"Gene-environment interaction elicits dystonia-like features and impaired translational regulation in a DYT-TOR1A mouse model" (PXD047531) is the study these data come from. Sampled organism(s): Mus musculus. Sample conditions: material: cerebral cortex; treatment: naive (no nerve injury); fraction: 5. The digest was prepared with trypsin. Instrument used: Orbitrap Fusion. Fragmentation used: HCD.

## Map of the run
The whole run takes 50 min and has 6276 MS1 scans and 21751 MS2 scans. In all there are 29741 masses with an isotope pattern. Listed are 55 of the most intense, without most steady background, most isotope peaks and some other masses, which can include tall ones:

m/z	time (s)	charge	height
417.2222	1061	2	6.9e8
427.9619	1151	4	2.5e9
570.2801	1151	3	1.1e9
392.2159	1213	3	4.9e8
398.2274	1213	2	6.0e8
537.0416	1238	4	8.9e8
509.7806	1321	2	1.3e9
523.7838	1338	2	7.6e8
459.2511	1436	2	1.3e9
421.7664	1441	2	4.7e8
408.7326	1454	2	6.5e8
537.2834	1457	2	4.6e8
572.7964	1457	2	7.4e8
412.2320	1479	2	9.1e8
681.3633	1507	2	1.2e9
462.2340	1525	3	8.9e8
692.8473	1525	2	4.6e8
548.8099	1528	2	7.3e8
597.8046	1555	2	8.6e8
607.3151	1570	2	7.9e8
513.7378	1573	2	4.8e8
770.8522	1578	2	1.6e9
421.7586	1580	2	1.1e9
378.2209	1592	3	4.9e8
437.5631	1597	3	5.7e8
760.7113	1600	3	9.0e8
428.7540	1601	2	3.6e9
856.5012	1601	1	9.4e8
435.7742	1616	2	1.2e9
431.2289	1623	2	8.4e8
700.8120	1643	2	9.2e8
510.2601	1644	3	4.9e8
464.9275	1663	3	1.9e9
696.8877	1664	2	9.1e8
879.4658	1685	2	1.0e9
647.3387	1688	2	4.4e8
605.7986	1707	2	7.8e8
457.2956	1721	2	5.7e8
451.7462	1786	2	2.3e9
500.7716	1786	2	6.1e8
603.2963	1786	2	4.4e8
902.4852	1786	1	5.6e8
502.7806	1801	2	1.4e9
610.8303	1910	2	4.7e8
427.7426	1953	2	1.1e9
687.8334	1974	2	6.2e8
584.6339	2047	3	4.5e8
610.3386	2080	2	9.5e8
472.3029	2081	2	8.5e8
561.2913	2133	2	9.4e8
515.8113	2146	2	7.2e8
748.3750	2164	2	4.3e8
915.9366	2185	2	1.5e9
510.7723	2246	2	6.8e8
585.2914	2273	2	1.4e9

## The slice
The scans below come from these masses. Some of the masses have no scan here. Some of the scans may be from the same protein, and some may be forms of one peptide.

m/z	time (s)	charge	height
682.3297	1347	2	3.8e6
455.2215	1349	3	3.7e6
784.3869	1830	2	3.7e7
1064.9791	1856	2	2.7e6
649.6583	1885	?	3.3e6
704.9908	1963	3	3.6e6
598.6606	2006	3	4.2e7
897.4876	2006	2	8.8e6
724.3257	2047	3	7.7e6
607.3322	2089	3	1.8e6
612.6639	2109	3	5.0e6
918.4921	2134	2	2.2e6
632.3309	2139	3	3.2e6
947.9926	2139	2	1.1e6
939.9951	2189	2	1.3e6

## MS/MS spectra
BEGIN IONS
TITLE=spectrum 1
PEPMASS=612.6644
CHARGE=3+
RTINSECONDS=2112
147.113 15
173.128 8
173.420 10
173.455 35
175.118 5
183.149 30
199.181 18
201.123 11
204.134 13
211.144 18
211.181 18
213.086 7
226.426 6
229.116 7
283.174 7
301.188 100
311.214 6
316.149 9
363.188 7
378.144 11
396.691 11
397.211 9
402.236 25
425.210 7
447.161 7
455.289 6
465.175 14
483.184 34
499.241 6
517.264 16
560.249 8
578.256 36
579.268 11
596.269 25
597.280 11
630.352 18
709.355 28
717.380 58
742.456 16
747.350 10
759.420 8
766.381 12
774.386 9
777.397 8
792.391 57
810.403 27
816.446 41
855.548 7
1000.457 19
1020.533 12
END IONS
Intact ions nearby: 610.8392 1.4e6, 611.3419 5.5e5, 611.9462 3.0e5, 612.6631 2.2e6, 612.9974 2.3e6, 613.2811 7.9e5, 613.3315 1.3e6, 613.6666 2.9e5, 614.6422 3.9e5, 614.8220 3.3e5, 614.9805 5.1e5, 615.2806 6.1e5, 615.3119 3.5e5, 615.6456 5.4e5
Possible sequences:
* (ac)-ESHSILTPLVSLDTPGK	85%
From: Glyoxalase domain-containing protein 4 (Glod4, Q9CPV4)
Fragment assignments: y3 at 301.188, y7 at 717.380, b7-H2O at 792.391, y8 at 816.446, b5-H2O at 578.256, b4 at 483.184, PL-CO internal at 183.149, b6 at 709.355, b7 at 810.403, b5 at 596.269, y4 at 402.236, y6 at 630.352, PL internal at 211.144, y5 at 517.264, y1 at 147.113, b4-H2O at 465.175, y2 at 204.134, b9 at 1020.533, b3-H2O at 378.144, SI internal at 201.123, SLD internal at 316.149, SI-CO internal at 173.128

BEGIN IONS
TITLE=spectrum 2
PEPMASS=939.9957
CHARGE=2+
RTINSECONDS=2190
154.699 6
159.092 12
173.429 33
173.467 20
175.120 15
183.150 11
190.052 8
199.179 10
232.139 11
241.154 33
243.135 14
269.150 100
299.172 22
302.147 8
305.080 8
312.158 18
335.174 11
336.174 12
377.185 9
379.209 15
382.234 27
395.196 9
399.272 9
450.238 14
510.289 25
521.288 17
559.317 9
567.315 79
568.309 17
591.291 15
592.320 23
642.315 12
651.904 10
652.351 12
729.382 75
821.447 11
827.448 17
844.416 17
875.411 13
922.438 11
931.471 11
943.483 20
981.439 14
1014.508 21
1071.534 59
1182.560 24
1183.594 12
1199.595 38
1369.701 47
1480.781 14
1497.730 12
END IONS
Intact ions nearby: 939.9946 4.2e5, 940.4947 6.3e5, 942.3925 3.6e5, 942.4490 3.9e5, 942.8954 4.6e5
Possible sequences:
* (+26)-LELQGIQGAVDHAAAFGR	90%
From: Glyoxalase domain-containing protein 4 (Glod4, Q9CPV4)
Fragment assignments: b2 at 269.150, b5 at 567.315, y7 at 729.382, y11 at 1071.534, y14 at 1369.701, y12 at 1199.595, a2 at 241.154, b3 at 382.234, b4 at 510.289, y12-NH3 at 1182.560, y6 at 592.320, LQG internal at 299.172, y10 at 1014.508, y9 at 943.483, y8 at 844.416, y5 at 521.288, y12-H2O^2+ at 591.291, y1 at 175.120, y3 at 379.209, EL internal at 243.135, y4 at 450.238, y15 at 1497.730, y2 at 232.139, precursor-NH3^2+ at 931.471

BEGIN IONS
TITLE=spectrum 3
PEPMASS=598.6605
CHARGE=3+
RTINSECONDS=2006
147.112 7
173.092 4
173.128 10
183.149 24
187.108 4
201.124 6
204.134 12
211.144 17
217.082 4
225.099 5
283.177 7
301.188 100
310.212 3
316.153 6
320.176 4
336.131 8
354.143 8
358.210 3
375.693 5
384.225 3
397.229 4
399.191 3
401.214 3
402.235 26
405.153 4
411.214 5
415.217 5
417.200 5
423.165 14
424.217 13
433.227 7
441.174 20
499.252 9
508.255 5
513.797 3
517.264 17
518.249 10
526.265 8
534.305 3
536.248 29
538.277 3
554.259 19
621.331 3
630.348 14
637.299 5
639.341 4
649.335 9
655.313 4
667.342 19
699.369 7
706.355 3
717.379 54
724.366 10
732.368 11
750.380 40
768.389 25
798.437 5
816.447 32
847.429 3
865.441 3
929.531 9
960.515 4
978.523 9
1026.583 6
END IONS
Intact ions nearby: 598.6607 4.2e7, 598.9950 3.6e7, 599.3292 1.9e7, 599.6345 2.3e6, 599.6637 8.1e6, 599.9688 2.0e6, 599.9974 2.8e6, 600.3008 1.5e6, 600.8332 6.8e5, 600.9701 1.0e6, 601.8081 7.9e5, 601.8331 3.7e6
Relative to scan 1, this peptide measures about 42.01 Da lighter. Shared peaks include that scan's y1, y2, y3, y4, y5, y6, y7 and y8. Shifted by that mass: scan 1's b4 to 441.174, b5 to 554.259, b6 to 667.342, b7 to 768.389, b9 to 978.523.
Possible sequences:
* ESHSILTPLVSLDTPGK	99%
From: Glyoxalase domain-containing protein 4 (Glod4, Q9CPV4)
Fragment assignments: y3 at 301.188, y7 at 717.379, b7-H2O at 750.380, y8 at 816.447, b5-H2O at 536.248, y4 at 402.235, b7 at 768.389, PL-CO internal at 183.149, b4 at 441.174, b6 at 667.342, b5 at 554.259, PL internal at 211.144, y5 at 517.264, b4-H2O at 423.165, y6 at 630.348, b8-H2O^2+ at 424.217, y2 at 204.134, SI-CO internal at 173.128, b6-H2O at 649.335, b9 at 978.523, y5-H2O at 499.252, y9 at 929.531, b3 at 354.143, a5 at 526.265, b3-H2O at 336.131, y7-H2O at 699.369, y3-H2O at 283.177, y1 at 147.112, b8^2+ at 433.227, SI internal at 201.124, y10 at 1026.583, SLD internal at 316.153, b7-H2O^2+ at 375.693, SH internal at 225.099, y8-H2O at 798.437, VSLD internal at 415.217, SLDT internal at 417.200, y2-NH3 at 187.108, b9-H2O at 960.515, b2 at 217.082, PLV internal at 310.212, b8-H2O at 847.429, b8 at 865.441, y10^2+ at 513.797, y4-H2O at 384.225

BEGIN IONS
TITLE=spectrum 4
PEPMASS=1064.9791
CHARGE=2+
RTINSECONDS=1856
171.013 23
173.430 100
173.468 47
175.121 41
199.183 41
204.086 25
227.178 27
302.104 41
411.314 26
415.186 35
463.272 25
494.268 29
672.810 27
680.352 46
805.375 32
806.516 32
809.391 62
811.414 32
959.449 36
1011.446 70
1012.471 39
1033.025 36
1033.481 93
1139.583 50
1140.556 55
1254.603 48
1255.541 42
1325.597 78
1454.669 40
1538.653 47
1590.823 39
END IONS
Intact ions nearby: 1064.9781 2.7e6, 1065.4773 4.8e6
Possible sequences:
* LLDDAM(ox)EADKSDEWFATR	90%
From: Glyoxalase domain-containing protein 4 (Glod4, Q9CPV4)
Fragment assignments: y11 at 1325.597, y8 at 1011.446, y6 at 809.391, y5 at 680.352, y1 at 175.121, a2 at 199.183, y12 at 1454.669, y4 at 494.268, b2 at 227.178

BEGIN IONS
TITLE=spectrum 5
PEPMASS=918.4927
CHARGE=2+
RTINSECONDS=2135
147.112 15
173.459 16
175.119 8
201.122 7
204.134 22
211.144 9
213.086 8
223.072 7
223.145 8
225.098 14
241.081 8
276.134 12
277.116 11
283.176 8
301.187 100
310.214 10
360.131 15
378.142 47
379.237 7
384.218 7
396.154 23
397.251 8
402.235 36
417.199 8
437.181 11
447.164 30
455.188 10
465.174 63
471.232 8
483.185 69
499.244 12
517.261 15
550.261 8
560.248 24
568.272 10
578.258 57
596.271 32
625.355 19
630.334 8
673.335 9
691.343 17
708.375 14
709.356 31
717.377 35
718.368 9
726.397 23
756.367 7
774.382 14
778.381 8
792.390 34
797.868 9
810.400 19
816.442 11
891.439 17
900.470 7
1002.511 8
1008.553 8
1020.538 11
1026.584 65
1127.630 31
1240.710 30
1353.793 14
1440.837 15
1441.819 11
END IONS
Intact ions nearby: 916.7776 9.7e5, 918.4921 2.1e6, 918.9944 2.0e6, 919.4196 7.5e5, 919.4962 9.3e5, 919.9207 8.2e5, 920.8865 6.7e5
Same neutral mass as scan 1, in a different charge state and at about the same time. The peaks in common include scan 1's b9, y1, y2, y3, y4, y5, y7 and y8.
Possible sequences:
* (ac)-ESHSILTPLVSLDTPGK	90%
From: Glyoxalase domain-containing protein 4 (Glod4, Q9CPV4)
Fragment assignments: y3 at 301.187, b4 at 483.185, y10 at 1026.584, b4-H2O at 465.174, b5-H2O at 578.258, b3-H2O at 378.142, y4 at 402.235, y7 at 717.377, b7-H2O at 792.390, b5 at 596.271, b6 at 709.356, y11 at 1127.630, y12 at 1240.710, b3 at 396.154, y2 at 204.134, b7 at 810.400, PLVSLD internal at 625.355, b6-H2O at 691.343, y5 at 517.261, y14 at 1440.837, y1 at 147.112, y13 at 1353.793, SH internal at 225.098, y5-H2O at 499.244, b9 at 1020.538, y8 at 816.442, a5 at 568.272, a4 at 455.188, PLV internal at 310.214, PL internal at 211.144, b2-H2O at 241.081, SLDT internal at 417.199, y3-H2O at 283.176, b9-H2O at 1002.511, y4-H2O at 384.218, SI internal at 201.122

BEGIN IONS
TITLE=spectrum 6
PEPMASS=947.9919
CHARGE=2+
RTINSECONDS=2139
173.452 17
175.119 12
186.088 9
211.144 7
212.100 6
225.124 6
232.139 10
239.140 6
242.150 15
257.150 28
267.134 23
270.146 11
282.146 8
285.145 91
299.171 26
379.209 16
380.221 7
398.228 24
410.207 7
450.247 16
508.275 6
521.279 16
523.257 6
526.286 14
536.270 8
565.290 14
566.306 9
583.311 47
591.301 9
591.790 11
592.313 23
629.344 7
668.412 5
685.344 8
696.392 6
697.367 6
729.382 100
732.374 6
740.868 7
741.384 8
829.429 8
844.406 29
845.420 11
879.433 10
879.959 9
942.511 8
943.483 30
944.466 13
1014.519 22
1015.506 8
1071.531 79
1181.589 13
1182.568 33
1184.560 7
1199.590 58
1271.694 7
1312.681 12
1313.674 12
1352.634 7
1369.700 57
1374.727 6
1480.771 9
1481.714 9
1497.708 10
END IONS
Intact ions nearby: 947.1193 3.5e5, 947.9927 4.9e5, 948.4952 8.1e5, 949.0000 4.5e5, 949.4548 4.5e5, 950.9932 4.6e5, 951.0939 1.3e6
Relative to scan 2, the neutral mass is about 15.99 Da heavier. Shared peaks include scan 2's y6, y7, y8, y9, y10, y11, y12 and y14. Moved by the same mass: scan 2's b2 to 285.145, b3 to 398.228, b4 to 526.286, b5 to 583.311.
Possible sequences:
* (ac)-LELQGIQGAVDHAAAFGR	85%
From: Glyoxalase domain-containing protein 4 (Glod4, Q9CPV4)
Fragment assignments: y7 at 729.382, b2 at 285.145, y11 at 1071.531, y12 at 1199.590, y14 at 1369.700, b5 at 583.311, y12-NH3 at 1182.568, y9 at 943.483, y8 at 844.406, a2 at 257.150, LQG internal at 299.171, b3 at 398.228, b2-H2O at 267.134, y6 at 592.313, y10 at 1014.519, y4 at 450.247, y5 at 521.279, y3 at 379.209, LQ internal at 242.150, b4 at 526.286, b5-H2O at 565.290, y12-H2O at 1181.589, y1 at 175.119, y13 M+1 at 1313.674, y13 at 1312.681, y12-NH3^2+ at 591.790, y2 at 232.139, QG internal at 186.088, y12-H2O^2+ at 591.301, y14^2+ at 685.344, y11^2+ at 536.270, b3-H2O at 380.221, y15-NH3^2+ at 740.868, b6 at 696.392, b4-H2O at 508.275

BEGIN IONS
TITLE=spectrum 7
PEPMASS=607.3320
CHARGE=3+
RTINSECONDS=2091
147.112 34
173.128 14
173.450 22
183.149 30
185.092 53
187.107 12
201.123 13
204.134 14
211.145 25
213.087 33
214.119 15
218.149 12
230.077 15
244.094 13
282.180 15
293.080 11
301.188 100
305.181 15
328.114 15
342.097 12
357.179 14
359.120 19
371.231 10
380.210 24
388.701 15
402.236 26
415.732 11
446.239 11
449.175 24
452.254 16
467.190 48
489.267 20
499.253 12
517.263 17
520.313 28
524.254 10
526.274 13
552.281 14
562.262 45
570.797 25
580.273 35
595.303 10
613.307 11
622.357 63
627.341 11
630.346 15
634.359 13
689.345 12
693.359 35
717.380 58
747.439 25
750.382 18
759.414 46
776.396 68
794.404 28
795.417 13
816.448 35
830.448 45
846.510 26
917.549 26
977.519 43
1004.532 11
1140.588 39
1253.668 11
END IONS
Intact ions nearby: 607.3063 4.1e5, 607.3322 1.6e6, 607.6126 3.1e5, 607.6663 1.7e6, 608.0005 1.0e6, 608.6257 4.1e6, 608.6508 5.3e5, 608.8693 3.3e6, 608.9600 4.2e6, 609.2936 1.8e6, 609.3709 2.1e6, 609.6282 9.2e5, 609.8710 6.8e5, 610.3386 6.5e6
Relative to scan 3, the neutral mass is about 26.01 Da heavier. Shared peaks include scan 3's y1, y2, y3, y4, y5, y6, y7 and y8. Moved by the same mass, divided by the ion's charge: scan 3's b4 to 467.190, b5 to 580.273, b6 to 693.359, b7 to 794.404, b8^2+ to 446.239.
Possible sequences:
* (+26)-ESHSILTPLVSLDTPGK	90%
From: Glyoxalase domain-containing protein 4 (Glod4, Q9CPV4)
Fragment assignments: y3 at 301.188, b7-H2O at 776.396, y7 at 717.380, b4 at 467.190, b5-H2O at 562.262, b6 at 693.359, b5 at 580.273, y8 at 816.448, y1 at 147.112, PL-CO internal at 183.149, b7 at 794.404, y4 at 402.236, PL internal at 211.145, b4-H2O at 449.175, y5 at 517.263, y6 at 630.346, b7-H2O^2+ at 388.701, SI-CO internal at 173.128, a5 at 552.281, y2 at 204.134, SI internal at 201.123, y2-NH3 at 187.107, y5-H2O at 499.253, b8^2+ at 446.239, b9 at 1004.532

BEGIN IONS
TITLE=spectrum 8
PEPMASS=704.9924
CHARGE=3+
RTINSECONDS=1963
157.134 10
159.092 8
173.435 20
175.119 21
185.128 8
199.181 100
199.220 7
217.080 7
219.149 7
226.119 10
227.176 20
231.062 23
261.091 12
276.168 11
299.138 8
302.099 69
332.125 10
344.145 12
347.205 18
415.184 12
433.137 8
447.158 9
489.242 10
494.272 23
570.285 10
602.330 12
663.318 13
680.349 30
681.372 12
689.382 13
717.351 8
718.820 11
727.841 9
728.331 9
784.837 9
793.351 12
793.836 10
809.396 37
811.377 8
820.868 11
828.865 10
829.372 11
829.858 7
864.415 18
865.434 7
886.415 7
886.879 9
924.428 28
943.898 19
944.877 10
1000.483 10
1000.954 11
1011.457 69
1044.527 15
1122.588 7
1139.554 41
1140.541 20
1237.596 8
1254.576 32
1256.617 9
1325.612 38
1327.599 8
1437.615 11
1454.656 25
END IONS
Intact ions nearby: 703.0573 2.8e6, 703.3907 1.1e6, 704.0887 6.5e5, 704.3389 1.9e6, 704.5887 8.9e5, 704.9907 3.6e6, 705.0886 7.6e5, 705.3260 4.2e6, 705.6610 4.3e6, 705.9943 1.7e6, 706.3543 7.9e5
Relative to scan 4, the neutral mass is about 15.99 Da lighter. Recurring here: that scan's b2, y1, y4, y5, y6, y8, y11 and y12.
Possible sequences:
* LLDDAMEADKSDEWFATR	99%
From: Glyoxalase domain-containing protein 4 (Glod4, Q9CPV4)
Fragment assignments: a2 at 199.181, DDA internal at 302.099, y8 at 1011.457, y9 at 1139.554, y11 at 1325.612, y6 at 809.396, y10 at 1254.576, y5 at 680.349, y7 at 924.428, y12 at 1454.656, y4 at 494.272, DD internal at 231.062, y1 at 175.119, b2 at 227.176, y16^2+ at 943.898, y3 at 347.205, y11^2+ at 663.318, LDD internal at 344.145, ME internal at 261.091, y13^2+ at 793.351, LDDA internal at 415.184, y2 at 276.168, y12-NH3 at 1437.615, y14^2+ M+1 at 829.372, y12-H2O^2+ at 718.820, AME internal at 332.125, y9^2+ at 570.285, y14^2+ at 828.865, y13-NH3^2+ at 784.837, y12^2+ at 727.841, DAME internal at 447.158, DDAM internal at 433.137, imm W at 159.092

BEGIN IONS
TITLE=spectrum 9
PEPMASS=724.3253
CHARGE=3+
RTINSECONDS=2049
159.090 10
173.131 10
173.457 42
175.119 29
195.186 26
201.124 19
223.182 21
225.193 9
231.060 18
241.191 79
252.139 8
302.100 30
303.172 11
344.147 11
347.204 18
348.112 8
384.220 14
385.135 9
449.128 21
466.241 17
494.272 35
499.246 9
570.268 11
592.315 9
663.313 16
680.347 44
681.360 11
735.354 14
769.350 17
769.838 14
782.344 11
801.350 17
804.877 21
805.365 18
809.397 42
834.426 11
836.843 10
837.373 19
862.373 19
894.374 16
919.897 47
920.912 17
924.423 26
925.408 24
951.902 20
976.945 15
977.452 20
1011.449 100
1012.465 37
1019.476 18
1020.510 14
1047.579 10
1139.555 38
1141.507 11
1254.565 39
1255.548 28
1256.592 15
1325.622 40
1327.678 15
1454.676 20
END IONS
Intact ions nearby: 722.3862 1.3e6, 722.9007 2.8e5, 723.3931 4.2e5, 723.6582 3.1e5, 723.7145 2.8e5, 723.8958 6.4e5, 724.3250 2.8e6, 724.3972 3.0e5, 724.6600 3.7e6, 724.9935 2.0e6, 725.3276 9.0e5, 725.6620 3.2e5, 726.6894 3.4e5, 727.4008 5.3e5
Against scan 4, the neutral mass is about 42.01 Da heavier. Shared peaks include that scan's y1, y4, y5, y6, y8, y11 and y12.
Possible sequences:
* (ac)-LLDDAM(ox)EADKSDEWFATR	85%
From: Glyoxalase domain-containing protein 4 (Glod4, Q9CPV4)
Fragment assignments: y8 at 1011.449, a2 at 241.191, y16-CH4SO^2+ at 919.897, y5 at 680.347, y6 at 809.397, y11 at 1325.622, y10 at 1254.565, y9 at 1139.555, y4 at 494.272, DDA internal at 302.100, y1 at 175.119, y7 at 924.423, y12 at 1454.676, y16^2+ at 951.902, DD internal at 231.060, y3 at 347.204, y13-CH4SO^2+ at 769.350, y13^2+ at 801.350, y15^2+ at 894.374, y11^2+ at 663.313, b3 at 384.220, LDD internal at 344.147, b5 at 570.268, imm W at 159.090, b4 at 499.246

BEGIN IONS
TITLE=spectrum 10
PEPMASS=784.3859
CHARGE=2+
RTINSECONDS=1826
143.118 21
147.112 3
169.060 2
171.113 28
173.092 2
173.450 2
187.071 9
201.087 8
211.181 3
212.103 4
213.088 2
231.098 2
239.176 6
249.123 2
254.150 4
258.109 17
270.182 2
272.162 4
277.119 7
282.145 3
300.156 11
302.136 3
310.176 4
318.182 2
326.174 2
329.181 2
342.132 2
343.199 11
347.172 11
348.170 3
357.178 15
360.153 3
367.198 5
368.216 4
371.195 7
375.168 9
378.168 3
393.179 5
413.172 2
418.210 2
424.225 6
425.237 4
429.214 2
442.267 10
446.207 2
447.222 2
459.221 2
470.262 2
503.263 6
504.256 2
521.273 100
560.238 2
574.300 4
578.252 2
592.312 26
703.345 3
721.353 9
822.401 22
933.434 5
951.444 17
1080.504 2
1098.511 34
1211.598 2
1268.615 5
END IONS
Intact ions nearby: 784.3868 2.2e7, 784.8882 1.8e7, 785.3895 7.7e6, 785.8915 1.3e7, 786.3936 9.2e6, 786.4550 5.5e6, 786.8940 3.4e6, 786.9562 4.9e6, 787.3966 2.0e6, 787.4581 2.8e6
Possible sequences:
* VAEGIFETEAPGGYK	99%
From: Glyoxalase domain-containing protein 4 (Glod4, Q9CPV4)
Fragment assignments: y5 at 521.273, y10 at 1098.511, b2 at 171.113, y6 at 592.312, y8 at 822.401, a2 at 143.118, AEG internal at 258.109, y9 at 951.444, b4 at 357.178, b3 at 300.156, a5 at 442.267, PGGY internal at 375.168, y7 at 721.353, EG internal at 187.071, AE internal at 201.087, AEGI internal at 371.195, FE internal at 277.119, y4 at 424.225, y12 at 1268.615, y3 at 367.198, y9-H2O at 933.434, y2 at 310.176, PGG internal at 212.103, a3 at 272.162, y7-H2O at 703.345, y1 at 147.112, TEA internal at 302.136, b3-H2O at 282.145, FET internal at 378.168, y10-H2O at 1080.504, FE-CO internal at 249.123, GIF internal at 318.182, y11 at 1211.598, EG-H2O internal at 169.060, b5 at 470.262, AE-CO internal at 173.092, EGIF internal at 447.222, ET internal at 231.098, a4 at 329.181, ET-H2O internal at 213.088

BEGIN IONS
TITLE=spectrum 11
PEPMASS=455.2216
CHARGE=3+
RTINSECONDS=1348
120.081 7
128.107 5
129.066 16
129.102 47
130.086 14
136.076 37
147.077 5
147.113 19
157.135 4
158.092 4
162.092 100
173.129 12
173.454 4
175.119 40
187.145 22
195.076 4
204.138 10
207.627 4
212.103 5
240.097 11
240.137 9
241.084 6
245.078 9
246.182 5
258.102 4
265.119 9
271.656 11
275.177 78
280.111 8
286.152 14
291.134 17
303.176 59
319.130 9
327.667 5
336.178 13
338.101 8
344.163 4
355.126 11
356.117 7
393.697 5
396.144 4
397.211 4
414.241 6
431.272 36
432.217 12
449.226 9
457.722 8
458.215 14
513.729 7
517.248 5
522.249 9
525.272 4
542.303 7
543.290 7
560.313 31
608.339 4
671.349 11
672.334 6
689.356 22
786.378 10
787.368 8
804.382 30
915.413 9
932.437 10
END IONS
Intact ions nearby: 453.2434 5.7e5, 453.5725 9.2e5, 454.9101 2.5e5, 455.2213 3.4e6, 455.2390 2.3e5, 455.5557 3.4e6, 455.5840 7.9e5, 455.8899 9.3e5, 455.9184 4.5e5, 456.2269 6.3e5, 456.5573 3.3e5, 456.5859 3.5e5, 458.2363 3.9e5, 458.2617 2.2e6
Possible sequences:
* (+26)-IYEQDEEKQR	90%
From: Glyoxalase domain-containing protein 4 (Glod4, Q9CPV4)
Fragment assignments: a2 at 275.177, b2 at 303.176, y1 at 175.119, imm Y at 136.076, y3 at 431.272, y4 at 560.313, y6 at 804.382, y5 at 689.356, y2-NH3 at 286.152, y7-NH3^2+ at 458.215, y5-H2O^2+ at 336.178, b3 at 432.217, y5-H2O at 671.349, y4-H2O^2+ at 271.656, y7 at 932.437, y6-H2O at 786.378, y8-H2O^2+ at 522.249, DE internal at 245.078, y7-NH3 at 915.413, y7-H2O^2+ at 457.722, y6-NH3 at 787.368, y4-H2O at 542.303, y4-NH3 at 543.290, y3-NH3 at 414.241, y5-NH3 at 672.334, y6-H2O^2+ at 393.697, y1-NH3 at 158.092, y3-NH3^2+ at 207.627

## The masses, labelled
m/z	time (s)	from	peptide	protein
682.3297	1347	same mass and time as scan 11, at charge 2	(+26)-IYEQDEEKQR	Glod4
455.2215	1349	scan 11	(+26)-IYEQDEEKQR	Glod4
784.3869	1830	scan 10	VAEGIFETEAPGGYK	Glod4
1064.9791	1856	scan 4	LLDDAM(ox)EADKSDEWFATR	Glod4
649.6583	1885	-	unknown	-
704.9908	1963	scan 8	LLDDAMEADKSDEWFATR	Glod4
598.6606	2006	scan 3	ESHSILTPLVSLDTPGK	Glod4
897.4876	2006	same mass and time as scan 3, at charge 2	ESHSILTPLVSLDTPGK	Glod4
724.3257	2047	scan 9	(ac)-LLDDAM(ox)EADKSDEWFATR	Glod4
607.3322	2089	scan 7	(+26)-ESHSILTPLVSLDTPGK	Glod4
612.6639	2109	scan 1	(ac)-ESHSILTPLVSLDTPGK	Glod4
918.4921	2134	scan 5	(ac)-ESHSILTPLVSLDTPGK	Glod4
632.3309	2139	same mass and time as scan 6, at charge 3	(ac)-LELQGIQGAVDHAAAFGR	Glod4
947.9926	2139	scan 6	(ac)-LELQGIQGAVDHAAAFGR	Glod4
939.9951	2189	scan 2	(+26)-LELQGIQGAVDHAAAFGR	Glod4

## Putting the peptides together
- Scans 1, 2, 3, 4, 5, 6, 7, 8, 9, 10 and 11: 5 peptides of Glyoxalase domain-containing protein 4 (Glod4, Q9CPV4). These scans cover residues 110-124, 163-172, 184-201, 221-237 and 274-291 of its 298 residues.